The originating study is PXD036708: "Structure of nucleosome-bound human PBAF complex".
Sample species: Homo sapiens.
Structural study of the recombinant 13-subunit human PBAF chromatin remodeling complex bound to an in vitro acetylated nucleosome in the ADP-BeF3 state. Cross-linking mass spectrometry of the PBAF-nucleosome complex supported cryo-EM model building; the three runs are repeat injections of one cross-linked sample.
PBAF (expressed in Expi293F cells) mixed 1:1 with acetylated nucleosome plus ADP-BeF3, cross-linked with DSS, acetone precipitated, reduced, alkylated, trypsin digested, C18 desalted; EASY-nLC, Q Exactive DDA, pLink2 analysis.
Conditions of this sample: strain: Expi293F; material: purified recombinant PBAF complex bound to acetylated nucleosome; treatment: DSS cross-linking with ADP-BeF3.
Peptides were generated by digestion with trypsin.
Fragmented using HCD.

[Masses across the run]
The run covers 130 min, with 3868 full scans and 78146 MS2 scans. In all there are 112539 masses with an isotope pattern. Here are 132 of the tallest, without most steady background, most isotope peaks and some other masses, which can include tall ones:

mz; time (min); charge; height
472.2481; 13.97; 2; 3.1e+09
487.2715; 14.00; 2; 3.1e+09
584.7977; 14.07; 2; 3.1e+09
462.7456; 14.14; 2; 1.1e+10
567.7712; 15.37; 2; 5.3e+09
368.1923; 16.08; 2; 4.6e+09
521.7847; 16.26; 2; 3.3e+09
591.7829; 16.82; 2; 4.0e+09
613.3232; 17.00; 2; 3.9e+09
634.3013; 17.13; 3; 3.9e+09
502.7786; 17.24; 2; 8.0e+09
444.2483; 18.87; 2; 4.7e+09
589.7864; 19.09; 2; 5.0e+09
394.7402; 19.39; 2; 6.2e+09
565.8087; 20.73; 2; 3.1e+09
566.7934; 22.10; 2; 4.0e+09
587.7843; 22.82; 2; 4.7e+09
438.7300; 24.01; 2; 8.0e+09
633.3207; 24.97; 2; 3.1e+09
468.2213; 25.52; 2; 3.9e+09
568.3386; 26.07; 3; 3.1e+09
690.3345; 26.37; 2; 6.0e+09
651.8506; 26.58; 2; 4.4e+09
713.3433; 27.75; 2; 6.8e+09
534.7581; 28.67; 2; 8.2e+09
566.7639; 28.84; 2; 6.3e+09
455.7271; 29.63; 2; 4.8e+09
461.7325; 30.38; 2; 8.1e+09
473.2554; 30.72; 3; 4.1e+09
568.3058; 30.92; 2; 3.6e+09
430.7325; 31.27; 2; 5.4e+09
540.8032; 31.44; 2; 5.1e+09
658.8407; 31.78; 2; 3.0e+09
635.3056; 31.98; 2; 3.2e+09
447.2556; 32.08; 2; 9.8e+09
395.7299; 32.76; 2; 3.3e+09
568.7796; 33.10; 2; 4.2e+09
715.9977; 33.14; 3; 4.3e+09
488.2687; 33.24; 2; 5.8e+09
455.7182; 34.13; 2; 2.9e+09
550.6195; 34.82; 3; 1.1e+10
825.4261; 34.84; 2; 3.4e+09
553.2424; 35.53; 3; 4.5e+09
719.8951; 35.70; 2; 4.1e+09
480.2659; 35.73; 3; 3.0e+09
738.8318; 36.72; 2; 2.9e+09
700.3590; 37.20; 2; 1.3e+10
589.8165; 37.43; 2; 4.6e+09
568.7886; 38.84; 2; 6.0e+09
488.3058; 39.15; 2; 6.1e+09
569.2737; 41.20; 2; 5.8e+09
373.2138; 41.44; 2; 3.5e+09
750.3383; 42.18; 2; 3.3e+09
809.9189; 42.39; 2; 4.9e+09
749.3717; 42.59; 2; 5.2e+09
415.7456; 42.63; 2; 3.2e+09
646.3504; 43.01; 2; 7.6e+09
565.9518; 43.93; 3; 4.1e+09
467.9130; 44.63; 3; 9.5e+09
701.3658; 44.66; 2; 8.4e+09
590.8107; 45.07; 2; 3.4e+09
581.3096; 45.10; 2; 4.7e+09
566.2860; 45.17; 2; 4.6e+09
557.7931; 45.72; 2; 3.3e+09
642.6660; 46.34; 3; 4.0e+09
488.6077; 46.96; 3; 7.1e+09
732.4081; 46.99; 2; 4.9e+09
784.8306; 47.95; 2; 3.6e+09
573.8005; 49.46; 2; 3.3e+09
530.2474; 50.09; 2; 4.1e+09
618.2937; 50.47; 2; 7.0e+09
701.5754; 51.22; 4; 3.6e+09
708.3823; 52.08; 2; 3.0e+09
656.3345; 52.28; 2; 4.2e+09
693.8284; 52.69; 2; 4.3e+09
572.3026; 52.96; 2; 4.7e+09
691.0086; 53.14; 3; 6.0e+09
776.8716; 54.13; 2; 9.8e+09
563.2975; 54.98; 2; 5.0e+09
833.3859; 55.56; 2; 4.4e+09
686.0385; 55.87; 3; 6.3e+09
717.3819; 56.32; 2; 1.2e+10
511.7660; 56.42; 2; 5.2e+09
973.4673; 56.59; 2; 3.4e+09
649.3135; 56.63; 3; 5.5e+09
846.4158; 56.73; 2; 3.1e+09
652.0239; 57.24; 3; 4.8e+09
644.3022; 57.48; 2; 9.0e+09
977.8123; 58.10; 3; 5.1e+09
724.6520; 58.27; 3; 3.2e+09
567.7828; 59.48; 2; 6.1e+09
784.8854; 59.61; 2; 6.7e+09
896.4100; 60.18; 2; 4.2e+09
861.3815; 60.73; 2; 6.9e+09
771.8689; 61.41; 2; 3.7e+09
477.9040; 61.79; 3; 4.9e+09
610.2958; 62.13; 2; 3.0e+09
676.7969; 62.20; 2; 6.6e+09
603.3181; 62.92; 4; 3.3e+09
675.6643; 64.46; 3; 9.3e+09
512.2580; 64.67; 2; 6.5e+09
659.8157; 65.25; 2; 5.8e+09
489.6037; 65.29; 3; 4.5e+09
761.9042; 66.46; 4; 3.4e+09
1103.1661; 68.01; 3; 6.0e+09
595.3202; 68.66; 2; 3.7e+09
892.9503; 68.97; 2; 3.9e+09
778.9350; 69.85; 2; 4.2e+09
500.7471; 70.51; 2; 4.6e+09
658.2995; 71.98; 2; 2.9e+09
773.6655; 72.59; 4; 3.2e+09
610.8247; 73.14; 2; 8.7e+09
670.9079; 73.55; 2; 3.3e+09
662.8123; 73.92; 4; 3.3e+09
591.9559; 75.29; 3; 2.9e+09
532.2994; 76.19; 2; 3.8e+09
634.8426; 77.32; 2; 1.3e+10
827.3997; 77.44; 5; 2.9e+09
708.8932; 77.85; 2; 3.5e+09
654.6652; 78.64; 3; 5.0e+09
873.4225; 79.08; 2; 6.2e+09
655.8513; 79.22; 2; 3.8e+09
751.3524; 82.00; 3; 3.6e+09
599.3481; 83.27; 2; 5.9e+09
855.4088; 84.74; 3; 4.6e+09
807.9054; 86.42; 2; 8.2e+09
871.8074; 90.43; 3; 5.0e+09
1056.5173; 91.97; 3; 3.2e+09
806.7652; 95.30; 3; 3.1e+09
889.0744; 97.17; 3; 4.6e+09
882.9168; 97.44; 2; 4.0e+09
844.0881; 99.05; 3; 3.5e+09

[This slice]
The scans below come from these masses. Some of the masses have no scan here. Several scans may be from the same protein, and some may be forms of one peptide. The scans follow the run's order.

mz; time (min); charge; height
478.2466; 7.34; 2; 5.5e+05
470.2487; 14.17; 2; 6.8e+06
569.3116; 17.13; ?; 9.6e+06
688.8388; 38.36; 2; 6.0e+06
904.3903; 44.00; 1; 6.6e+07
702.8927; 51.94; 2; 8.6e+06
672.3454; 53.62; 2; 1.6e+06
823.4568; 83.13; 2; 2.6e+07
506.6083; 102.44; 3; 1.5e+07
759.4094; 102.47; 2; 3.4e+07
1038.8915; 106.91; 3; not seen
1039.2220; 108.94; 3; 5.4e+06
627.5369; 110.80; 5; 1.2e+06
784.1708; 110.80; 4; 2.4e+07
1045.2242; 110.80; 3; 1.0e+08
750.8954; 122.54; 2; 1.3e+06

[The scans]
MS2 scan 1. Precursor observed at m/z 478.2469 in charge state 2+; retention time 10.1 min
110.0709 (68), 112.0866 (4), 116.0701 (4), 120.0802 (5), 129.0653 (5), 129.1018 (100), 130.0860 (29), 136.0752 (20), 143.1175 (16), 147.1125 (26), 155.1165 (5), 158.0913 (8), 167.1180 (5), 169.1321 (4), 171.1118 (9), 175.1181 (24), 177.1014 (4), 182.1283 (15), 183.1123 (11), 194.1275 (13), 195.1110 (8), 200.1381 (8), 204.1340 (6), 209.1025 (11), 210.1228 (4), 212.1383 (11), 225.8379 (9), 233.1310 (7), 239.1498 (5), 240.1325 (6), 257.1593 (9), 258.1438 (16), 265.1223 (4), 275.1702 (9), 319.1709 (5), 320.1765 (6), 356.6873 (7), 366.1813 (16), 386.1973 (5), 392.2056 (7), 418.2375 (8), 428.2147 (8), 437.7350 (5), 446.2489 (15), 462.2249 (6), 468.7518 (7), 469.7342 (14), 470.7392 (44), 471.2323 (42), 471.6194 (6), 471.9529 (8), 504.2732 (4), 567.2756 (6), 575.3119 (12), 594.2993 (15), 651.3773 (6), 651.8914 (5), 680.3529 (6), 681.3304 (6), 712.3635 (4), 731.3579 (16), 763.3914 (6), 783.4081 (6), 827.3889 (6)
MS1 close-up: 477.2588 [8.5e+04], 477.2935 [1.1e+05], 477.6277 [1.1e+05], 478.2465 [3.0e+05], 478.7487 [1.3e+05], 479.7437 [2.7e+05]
Sequence: KM(ox)IYEQK
Reliability: confident
Other contenders: nothing close
Source protein: Ubiquitin carboxyl-terminal hydrolase isozyme L5 (UCHL5, Q9Y5K5)
Assigned peaks: 129.1018 y1-18 | 130.0860 y1-17 | 147.1125 y1 | 136.0752 Imm-Y | 258.1438 y2-17 | 446.2489 p-64^2 | 469.7342 p-17^2 | 212.1383 b2-64 | 275.1702 y2 | 257.1593 y2-18 | 763.3914 y6-64 | 681.3304 b5 | 567.2756 y4 | 827.3889 y6 | 680.3529 y5 | 386.1973 y3-18

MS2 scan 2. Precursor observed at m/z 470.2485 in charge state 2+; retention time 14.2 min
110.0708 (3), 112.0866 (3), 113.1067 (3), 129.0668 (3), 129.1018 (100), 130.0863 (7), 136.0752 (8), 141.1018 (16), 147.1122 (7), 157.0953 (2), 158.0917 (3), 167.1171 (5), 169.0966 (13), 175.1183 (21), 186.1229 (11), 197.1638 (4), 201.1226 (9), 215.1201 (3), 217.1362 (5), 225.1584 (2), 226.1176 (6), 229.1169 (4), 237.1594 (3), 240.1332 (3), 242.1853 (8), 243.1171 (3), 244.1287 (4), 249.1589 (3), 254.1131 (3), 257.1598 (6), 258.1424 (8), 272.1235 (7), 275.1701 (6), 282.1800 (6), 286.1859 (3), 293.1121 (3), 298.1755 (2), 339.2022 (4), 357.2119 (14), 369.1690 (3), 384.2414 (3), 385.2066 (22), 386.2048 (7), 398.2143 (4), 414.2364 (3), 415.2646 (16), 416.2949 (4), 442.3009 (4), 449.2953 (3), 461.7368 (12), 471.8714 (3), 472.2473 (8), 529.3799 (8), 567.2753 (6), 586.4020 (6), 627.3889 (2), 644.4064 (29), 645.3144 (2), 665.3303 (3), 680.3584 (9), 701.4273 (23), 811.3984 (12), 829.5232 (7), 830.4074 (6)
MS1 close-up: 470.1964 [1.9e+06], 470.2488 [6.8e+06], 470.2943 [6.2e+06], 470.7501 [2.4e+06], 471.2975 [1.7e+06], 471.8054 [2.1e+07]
Against scan 1, this peptide measures about 16.00 Da lighter. Shared peaks include that scan's y1, y2, y4 and y5. Moved by the same mass: that scan's b5 to 665.3303, y6 to 811.3984.
Sequence: KMIYEQK
Reliability: confident
Other contenders: nothing close
Source protein: Ubiquitin carboxyl-terminal hydrolase isozyme L5 (UCHL5, Q9Y5K5)
Assigned peaks: 129.1018 y1-18 | 811.3984 y6 | 461.7368 p-17^2 | 680.3584 y5 | 258.1424 y2-17 | 136.0752 Imm-Y | 386.2048 y3-18 | 130.0863 y1-17 | 147.1122 y1 | 275.1701 y2 | 567.2753 y4 | 257.1598 y2-18 | 665.3303 b5 | 243.1171 b2-17

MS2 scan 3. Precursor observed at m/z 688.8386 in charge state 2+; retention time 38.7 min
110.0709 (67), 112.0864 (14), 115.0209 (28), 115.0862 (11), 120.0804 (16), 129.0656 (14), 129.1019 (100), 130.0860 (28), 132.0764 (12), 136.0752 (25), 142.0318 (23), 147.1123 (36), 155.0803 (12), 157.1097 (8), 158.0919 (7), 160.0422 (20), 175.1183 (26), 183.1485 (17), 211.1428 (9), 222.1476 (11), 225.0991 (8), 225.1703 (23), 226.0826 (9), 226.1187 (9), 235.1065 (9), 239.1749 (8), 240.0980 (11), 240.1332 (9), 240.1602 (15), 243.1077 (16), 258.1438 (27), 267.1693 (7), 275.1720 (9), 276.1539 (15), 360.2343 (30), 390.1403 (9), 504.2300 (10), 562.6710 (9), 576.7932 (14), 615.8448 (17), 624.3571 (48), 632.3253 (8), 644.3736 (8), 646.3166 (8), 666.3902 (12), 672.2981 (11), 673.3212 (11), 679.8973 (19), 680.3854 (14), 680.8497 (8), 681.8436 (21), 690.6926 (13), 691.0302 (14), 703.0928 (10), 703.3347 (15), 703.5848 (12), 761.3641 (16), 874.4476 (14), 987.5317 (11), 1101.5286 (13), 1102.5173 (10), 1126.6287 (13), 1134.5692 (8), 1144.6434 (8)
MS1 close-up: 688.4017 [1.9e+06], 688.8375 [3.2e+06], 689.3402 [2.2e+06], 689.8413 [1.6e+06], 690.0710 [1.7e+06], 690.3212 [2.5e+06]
Sequence: NQM(ox)LIEEEVQK
Reliability: confident
Other contenders: nothing close
Source protein: Ubiquitin carboxyl-terminal hydrolase isozyme L5 (UCHL5, Q9Y5K5)
Assigned peaks: 129.1019 y1-18 | 147.1123 y1 | 130.0860 y1-17 | 258.1438 y2-17 | 243.1077 b2 | 761.3641 y6 | 874.4476 y7 | 987.5317 y8 | 390.1403 b3 | 226.0826 b2-17 | 275.1720 y2 | 632.3253 y5 | 1134.5692 y9 | 225.0991 b2-18

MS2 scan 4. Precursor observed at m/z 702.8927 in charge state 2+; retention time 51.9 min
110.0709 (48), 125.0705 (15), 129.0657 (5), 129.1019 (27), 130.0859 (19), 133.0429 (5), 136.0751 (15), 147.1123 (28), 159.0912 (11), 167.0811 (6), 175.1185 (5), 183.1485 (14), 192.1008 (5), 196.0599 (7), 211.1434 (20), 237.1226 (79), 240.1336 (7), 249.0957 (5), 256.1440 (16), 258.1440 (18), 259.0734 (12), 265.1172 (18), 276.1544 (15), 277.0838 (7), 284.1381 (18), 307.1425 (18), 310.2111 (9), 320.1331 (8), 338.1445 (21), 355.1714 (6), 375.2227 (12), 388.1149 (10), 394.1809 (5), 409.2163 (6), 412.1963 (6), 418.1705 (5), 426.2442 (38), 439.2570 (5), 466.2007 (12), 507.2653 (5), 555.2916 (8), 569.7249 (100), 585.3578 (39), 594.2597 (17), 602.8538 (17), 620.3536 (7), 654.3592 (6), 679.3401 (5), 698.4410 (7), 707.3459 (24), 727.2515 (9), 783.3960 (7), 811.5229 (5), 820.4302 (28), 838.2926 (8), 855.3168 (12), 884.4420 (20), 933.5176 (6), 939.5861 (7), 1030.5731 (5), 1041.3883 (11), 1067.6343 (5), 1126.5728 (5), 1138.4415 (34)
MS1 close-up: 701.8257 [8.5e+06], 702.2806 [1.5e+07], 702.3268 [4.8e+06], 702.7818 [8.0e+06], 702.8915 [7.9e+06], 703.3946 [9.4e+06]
Sequence: AEHQQLIPLVEK
Reliability: confident
Other contenders: nothing close
Source protein: Ubiquitin carboxyl-terminal hydrolase isozyme L5 (UCHL5, Q9Y5K5)
Assigned peaks: 110.0709 Imm-H | 585.3578 y5 | 147.1123 y1 | 820.4302 b7 | 129.1019 y1-18 | 707.3459 b6 | 338.1445 b3 | 130.0859 y1-17 | 258.1440 y2-18 | 602.8538 y10^2 | 594.2597 b5 | 276.1544 y2 | 375.2227 y3 | 466.2007 b4 | 310.2111 int. PLV | 320.1331 b3-18 | 698.4410 y6 | 939.5861 y8 | 394.1809 int. HQQ | 439.2570 int. PLVE | 811.5229 y7 | 1030.5731 b9 | 1067.6343 y9 | 507.2653 int. HQQL

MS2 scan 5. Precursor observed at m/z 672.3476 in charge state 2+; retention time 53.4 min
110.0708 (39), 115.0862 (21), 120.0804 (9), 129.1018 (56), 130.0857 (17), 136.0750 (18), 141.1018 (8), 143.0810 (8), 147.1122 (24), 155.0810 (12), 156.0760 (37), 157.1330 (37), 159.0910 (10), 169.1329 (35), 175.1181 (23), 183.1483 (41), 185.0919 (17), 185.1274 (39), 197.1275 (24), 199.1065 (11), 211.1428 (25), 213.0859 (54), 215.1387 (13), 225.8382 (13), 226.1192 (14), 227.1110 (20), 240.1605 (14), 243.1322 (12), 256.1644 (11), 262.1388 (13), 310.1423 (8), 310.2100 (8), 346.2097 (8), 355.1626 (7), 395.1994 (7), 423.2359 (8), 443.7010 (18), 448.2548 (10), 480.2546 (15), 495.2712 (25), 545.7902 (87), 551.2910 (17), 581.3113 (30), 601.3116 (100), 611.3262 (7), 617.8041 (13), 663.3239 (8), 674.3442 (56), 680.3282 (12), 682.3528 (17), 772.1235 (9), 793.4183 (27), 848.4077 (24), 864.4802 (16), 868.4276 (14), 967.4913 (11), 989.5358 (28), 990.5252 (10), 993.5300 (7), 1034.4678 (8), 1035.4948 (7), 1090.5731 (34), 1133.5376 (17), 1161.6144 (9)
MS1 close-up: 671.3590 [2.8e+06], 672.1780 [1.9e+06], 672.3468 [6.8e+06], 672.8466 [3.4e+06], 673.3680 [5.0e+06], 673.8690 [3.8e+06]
Sequence: AAPDPVLEAGPVAH
Reliability: confident
Other contenders: nothing close
Source protein: Actin-related protein 5 (ACTR5, Q9H9F9)
Assigned peaks: 601.3116 y12^2 | 110.0708 Imm-H | 156.0760 y1 | 989.5358 y10 | 793.4183 b8 | 495.2712 y10^2 | 115.0862 a2 | 227.1110 y2 | 551.2910 b6 | 480.2546 y5 | 226.1192 int. AGP | 680.3282 y7 | 143.0810 b2 | 310.2100 int. PVL | 423.2359 y4 | 355.1626 b4

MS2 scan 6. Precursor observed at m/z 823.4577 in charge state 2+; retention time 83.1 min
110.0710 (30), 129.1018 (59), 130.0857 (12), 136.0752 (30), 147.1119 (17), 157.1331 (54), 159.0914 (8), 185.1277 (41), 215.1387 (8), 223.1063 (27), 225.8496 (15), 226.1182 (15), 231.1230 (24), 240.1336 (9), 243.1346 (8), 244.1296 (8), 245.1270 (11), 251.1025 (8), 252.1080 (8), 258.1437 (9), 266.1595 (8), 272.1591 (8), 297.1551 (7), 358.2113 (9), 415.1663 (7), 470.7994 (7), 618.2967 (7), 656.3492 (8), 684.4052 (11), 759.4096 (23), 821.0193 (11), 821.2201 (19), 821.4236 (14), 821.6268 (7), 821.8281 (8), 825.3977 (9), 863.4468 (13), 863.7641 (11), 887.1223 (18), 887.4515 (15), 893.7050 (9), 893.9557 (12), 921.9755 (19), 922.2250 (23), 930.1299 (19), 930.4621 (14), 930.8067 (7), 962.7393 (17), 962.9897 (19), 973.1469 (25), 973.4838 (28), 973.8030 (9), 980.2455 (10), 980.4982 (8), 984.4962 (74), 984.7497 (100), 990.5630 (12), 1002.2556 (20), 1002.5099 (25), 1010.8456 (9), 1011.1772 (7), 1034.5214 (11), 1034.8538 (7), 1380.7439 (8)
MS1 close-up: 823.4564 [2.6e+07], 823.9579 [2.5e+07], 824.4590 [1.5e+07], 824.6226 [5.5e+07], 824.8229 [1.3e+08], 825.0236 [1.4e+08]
Sequence: KHNYLPFIMELLK
Reliability: fairly confident
Other contenders: nothing close
Source protein: Ubiquitin carboxyl-terminal hydrolase isozyme L5 (UCHL5, Q9Y5K5)
Assigned peaks: 129.1018 y1-18 | 110.0710 Imm-H | 136.0752 Imm-Y | 759.4096 y12^2 | 147.1119 y1 | 990.5630 y8 | 130.0857 y1-17 | 266.1595 b2 | 656.3492 b5 | 1380.7439 y11

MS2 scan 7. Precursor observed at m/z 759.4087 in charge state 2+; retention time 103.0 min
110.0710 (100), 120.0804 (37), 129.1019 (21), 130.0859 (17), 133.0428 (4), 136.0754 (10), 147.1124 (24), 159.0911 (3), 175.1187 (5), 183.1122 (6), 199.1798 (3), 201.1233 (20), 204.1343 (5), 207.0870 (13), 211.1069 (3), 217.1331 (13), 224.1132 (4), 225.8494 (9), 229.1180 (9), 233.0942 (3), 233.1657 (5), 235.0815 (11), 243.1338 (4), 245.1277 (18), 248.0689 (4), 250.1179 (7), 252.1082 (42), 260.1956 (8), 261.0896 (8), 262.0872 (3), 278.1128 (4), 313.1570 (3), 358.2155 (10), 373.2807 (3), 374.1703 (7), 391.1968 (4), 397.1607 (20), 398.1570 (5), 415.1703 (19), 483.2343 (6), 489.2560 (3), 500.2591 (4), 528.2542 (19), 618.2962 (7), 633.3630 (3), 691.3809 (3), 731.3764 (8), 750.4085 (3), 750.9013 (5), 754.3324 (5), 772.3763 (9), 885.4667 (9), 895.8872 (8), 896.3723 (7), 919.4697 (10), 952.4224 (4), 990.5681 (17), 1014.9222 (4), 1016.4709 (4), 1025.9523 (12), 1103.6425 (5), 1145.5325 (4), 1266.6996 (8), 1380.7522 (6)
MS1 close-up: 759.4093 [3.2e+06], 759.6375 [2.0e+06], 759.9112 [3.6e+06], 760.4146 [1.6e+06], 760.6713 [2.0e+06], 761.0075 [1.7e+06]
Relative to scan 6, this peptide measures about 128.10 Da lighter. Recurring here: that scan's y1, y8 and y11. Shifted by that mass: scan 6's b5 to 528.2542 (b4 here).
Sequence: HNYLPFIMELLK
Reliability: confident
Other contenders: nothing close
Source protein: Ubiquitin carboxyl-terminal hydrolase isozyme L5 (UCHL5, Q9Y5K5)
Assigned peaks: 110.0710 Imm-H | 252.1082 b2 | 120.0804 Imm-F | 147.1124 y1 | 129.1019 y1-18 | 397.1607 b3-18 | 415.1703 b3 | 528.2542 b4 | 245.1277 int. PF | 990.5681 y8 | 130.0859 y1-17 | 217.1331 int. PF-28 | 235.0815 b2-17 | 136.0754 Imm-Y | 885.4667 b7 | 772.3763 b6 | 261.0896 int. ME | 260.1956 y2 | 731.3764 int. PFIMEL | 1266.6996 y10 | 618.2962 int. PFIME | 250.1179 int. NY-28 | 374.1703 int. IME | 1380.7522 y11 | 1103.6425 y9 | 750.9013 p-17^2 | 500.2591 a4 | 391.1968 int. NYL | 1145.5325 b9 | 278.1128 int. NY | 224.1132 a2 | 243.1338 int. EL | 233.0942 int. ME-28 | 373.2807 y3 | 633.3630 y5 | 750.4085 p-18^2

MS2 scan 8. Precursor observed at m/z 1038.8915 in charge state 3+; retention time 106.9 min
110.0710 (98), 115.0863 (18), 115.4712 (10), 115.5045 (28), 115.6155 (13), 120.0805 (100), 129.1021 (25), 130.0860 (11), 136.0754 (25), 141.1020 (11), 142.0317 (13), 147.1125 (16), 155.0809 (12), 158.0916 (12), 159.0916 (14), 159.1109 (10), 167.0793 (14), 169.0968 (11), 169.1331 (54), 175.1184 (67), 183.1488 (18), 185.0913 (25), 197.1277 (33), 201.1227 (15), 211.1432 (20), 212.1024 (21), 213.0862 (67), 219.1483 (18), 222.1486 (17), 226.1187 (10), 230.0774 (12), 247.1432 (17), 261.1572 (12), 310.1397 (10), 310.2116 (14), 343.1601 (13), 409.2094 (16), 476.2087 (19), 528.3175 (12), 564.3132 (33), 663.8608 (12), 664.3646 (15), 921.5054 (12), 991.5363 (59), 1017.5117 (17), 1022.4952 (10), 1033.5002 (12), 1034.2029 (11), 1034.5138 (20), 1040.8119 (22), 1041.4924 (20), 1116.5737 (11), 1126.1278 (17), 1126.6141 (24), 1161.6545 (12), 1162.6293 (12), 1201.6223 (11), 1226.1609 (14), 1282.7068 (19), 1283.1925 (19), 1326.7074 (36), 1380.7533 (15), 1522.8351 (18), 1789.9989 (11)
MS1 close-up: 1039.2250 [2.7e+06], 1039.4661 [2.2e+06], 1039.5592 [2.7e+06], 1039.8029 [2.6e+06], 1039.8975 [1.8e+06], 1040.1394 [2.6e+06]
Sequence: AAPDPVLEAGPVAHGPLPVPLVLD(-h2o)NGSFQVR
Reliability: doubtful
Other contenders: AAPDPVLEAGPVAHGPLPVPLVLDNGS(-h2o)FQVR (doubtful)
The site of the modification is ambiguous.
Source protein: Actin-related protein 5 (ACTR5, Q9H9F9), if the peptide is right
Assigned peaks (top candidate): 120.0805 Imm-F | 110.0710 Imm-H | 175.1184 y1 | 991.5363 y29^3 | 1326.7074 y12 | 1282.7068 y25^2 | 115.0863 a2 | 1522.8351 y14 | 1017.5117 y9 | 1126.1278 y22^2 | 409.2094 int. PDPV | 664.3646 b7 | 1380.7533 y27^2 | 1226.1609 y24^2 | 310.2116 int. PVL | 1161.6545 y23^2 | 663.8608 y12^2 | 158.0916 y1-17 | 1789.9989 y17 | 1116.5737 y10 | 310.1397 int. PDP | 226.1187 int. AGP

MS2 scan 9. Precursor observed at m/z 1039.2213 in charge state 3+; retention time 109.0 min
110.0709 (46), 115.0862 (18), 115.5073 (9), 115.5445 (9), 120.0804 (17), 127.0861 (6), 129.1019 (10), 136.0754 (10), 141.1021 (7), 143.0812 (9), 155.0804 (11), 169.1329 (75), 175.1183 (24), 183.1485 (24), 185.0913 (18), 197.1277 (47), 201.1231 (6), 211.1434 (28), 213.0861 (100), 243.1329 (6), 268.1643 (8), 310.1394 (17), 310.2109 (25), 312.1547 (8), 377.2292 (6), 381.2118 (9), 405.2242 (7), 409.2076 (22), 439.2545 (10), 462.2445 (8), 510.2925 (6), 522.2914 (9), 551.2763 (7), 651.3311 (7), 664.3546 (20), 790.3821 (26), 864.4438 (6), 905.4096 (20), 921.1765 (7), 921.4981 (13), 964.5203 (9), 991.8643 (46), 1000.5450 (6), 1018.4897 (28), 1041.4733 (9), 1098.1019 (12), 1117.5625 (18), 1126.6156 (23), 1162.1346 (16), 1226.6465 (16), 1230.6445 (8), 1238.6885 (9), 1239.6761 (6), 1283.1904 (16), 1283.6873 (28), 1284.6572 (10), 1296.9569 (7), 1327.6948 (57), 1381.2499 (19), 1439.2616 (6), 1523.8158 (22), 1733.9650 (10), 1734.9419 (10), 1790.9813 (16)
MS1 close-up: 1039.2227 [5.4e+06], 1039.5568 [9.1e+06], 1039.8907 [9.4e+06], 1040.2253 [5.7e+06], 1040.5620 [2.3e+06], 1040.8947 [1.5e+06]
Sequence: AAPDPVLEAGPVAHGPLPVPLVLDN(-nh3)GSFQVR
Reliability: tentative
Other contenders: AAPDPVLEAGPVAHGPLPVPLVLDNGSFQ(-nh3)VR (doubtful)
The site of the modification is ambiguous.
Source protein: Actin-related protein 5 (ACTR5, Q9H9F9), if the peptide is right
Assigned peaks (top candidate): 213.0861 int. PD | 169.1329 int. PV-28 | 1327.6948 y12 | 197.1277 int. PV | 991.8643 y29^3 | 110.0709 Imm-H | 211.1434 int. PL | 1283.6873 y25^2 isotope | 1018.4897 y9 | 790.3821 y7 | 310.2109 int. PVL | 183.1485 int. PL-28 | 175.1183 y1 | 1126.6156 y22^2 | 409.2076 int. PDPV | 1523.8158 y14 | 905.4096 y8 | 1381.2499 y27^2 | 1117.5625 y10 | 115.0862 a2 | 185.0913 int. PD-28 | 310.1394 int. PDP | 120.0804 Imm-F | 1790.9813 y17 | 1226.6465 y24^2 | 1283.1904 y25^2 | 1162.1346 y23^2 | 1098.1019 y21^2 | 155.0804 int. GP | 439.2545 int. PVLE | 1733.9650 y16 | 964.5203 y18^2 | 522.2914 int. PDPVL | 143.0812 b2 | 462.2445 int. PVAHG | 312.1547 int. DPV | 1230.6445 y11 | 268.1643 int. PVA | 405.2242 int. PVAH | 651.3311 int. PDPVLE | 551.2763 b6 | 127.0861 int. GP-28 | 243.1329 int. LE | 510.2925 int. PVLEA | 864.4438 b9

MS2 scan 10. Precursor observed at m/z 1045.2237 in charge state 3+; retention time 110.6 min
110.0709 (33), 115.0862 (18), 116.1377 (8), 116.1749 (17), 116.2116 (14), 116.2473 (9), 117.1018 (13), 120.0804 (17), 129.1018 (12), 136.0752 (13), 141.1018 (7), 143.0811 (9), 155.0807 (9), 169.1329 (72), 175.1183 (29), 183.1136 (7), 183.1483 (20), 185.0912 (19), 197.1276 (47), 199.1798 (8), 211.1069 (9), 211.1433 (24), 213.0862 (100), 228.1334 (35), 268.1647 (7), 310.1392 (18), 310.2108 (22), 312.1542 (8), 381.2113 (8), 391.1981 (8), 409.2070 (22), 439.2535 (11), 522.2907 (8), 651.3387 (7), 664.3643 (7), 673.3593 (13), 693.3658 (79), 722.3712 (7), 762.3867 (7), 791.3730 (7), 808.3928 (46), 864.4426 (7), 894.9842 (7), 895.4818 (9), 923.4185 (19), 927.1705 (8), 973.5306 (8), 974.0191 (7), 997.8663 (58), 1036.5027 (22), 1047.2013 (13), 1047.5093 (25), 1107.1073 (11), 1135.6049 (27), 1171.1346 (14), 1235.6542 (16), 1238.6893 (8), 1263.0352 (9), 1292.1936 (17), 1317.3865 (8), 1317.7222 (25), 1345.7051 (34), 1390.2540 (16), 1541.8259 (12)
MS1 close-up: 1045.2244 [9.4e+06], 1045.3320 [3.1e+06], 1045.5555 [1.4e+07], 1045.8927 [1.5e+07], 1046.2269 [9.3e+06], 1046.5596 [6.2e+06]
Sequence: AAPDPVLEAGPVAHGPLPVPLVLDN(deam)GSFQVR
Reliability: confident
Other contenders: nothing close
Source protein: Actin-related protein 5 (ACTR5, Q9H9F9)
Assigned peaks: 693.3658 y6 | 997.8663 y29^3 | 808.3928 y7 | 1345.7051 y12 | 110.0709 Imm-H | 175.1183 y1 | 1135.6049 y22^2 | 1036.5027 y9 | 310.2108 int. PVL | 409.2070 int. PDPV | 923.4185 y8 | 115.0862 a2 | 310.1392 int. PDP | 120.0804 Imm-F | 1292.1936 y25^2 | 1235.6542 y24^2 | 1390.2540 y27^2 | 1171.1346 y23^2 | 673.3593 y12^2 | 1541.8259 y14 | 1107.1073 y21^2 | 439.2535 int. PVLE | 143.0811 b2 | 895.4818 b19^2 isotope | 522.2907 int. PDPVL | 973.5306 y18^2 | 312.1542 int. DPV | 864.4426 b9 | 664.3643 b7 | 268.1647 int. PVA | 791.3730 y7-17 | 894.9842 b19^2

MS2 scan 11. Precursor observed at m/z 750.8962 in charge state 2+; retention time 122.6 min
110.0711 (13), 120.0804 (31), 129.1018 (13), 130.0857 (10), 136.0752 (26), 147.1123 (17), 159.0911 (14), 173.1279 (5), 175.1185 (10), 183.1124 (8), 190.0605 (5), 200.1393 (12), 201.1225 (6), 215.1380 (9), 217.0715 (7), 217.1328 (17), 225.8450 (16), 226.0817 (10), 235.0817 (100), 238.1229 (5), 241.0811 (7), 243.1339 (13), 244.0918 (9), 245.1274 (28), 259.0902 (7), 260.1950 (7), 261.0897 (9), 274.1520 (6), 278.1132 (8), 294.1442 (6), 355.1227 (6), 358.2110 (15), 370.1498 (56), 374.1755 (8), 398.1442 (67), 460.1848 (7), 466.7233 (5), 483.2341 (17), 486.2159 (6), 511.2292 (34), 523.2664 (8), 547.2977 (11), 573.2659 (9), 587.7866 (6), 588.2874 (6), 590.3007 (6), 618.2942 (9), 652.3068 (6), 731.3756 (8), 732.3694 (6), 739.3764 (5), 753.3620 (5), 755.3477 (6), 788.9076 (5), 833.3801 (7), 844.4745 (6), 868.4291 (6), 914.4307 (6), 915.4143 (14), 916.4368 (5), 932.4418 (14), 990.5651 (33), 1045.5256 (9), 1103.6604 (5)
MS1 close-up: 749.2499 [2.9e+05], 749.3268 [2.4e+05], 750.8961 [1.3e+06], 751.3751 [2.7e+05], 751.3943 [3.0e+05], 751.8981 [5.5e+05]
Relative to scan 7, this peptide measures about 17.02 Da lighter. Recurring here: that scan's y1, y2 and y8. Shifted by that mass: that scan's b2 to 235.0817, b3 to 398.1442, b4 to 511.2292, b6 to 755.3477, b7 to 868.4291.
Sequence: HN(-nh3)YLPFIMELLK
Reliability: leaning
Other contenders: nothing close
Source protein: Ubiquitin carboxyl-terminal hydrolase isozyme L5 (UCHL5, Q9Y5K5), if the peptide is right
Assigned peaks: 235.0817 b2 | 398.1442 b3 | 370.1498 a3 | 511.2292 b4 | 990.5651 y8 | 120.0804 Imm-F | 245.1274 int. PF | 136.0752 Imm-Y | 147.1123 y1 | 217.1328 int. PF-28 | 483.2341 a4 | 358.2110 int. LPF | 129.1018 y1-18 | 110.0711 Imm-H | 243.1339 int. EL | 130.0857 y1-17 | 261.0897 int. ME | 215.1380 int. EL-28 | 618.2942 int. PFIME | 731.3756 int. PFIMEL | 374.1755 int. IME | 260.1950 y2 | 217.0715 b2-18 | 755.3477 b6 | 868.4291 b7

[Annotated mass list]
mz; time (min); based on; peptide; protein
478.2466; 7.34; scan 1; KM(ox)IYEQK; UCHL5
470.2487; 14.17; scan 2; KMIYEQK; UCHL5
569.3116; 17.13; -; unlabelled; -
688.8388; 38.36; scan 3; NQM(ox)LIEEEVQK; UCHL5
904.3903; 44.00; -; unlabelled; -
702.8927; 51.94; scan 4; AEHQQLIPLVEK; UCHL5
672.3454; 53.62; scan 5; AAPDPVLEAGPVAH; ACTR5
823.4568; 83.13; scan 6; KHNYLPFIMELLK; UCHL5
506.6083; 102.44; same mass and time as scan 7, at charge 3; HNYLPFIMELLK; UCHL5
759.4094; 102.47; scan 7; HNYLPFIMELLK; UCHL5
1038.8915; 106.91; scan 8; AAPDPVLEAGPVAHGPLPVPLVLD(-h2o)NGSFQVR (only a guess); ACTR5, if the peptide is right
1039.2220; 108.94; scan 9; AAPDPVLEAGPVAHGPLPVPLVLDN(-nh3)GSFQVR (uncertain); ACTR5, if the peptide is right
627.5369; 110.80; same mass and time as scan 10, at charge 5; AAPDPVLEAGPVAHGPLPVPLVLDN(deam)GSFQVR; ACTR5
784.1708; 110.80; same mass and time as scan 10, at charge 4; AAPDPVLEAGPVAHGPLPVPLVLDN(deam)GSFQVR; ACTR5
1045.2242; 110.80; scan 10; AAPDPVLEAGPVAHGPLPVPLVLDN(deam)GSFQVR; ACTR5
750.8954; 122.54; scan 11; HN(-nh3)YLPFIMELLK (uncertain); UCHL5, if the peptide is right

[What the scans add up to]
- Scans 1, 2, 3, 4, 6 and 7: 5 peptides of Ubiquitin carboxyl-terminal hydrolase isozyme L5 (UCHL5, Q9Y5K5). These scans cover residues 228-234, 267-277, 289-301 and 304-315 of its 329 residues. Scan 11 may belong here too.
- Scans 5 and 10: 2 peptides of Actin-related protein 5 (ACTR5, Q9H9F9). These scans cover residues 13-43 of its 607 residues. Scans 8 and 9 may belong here too.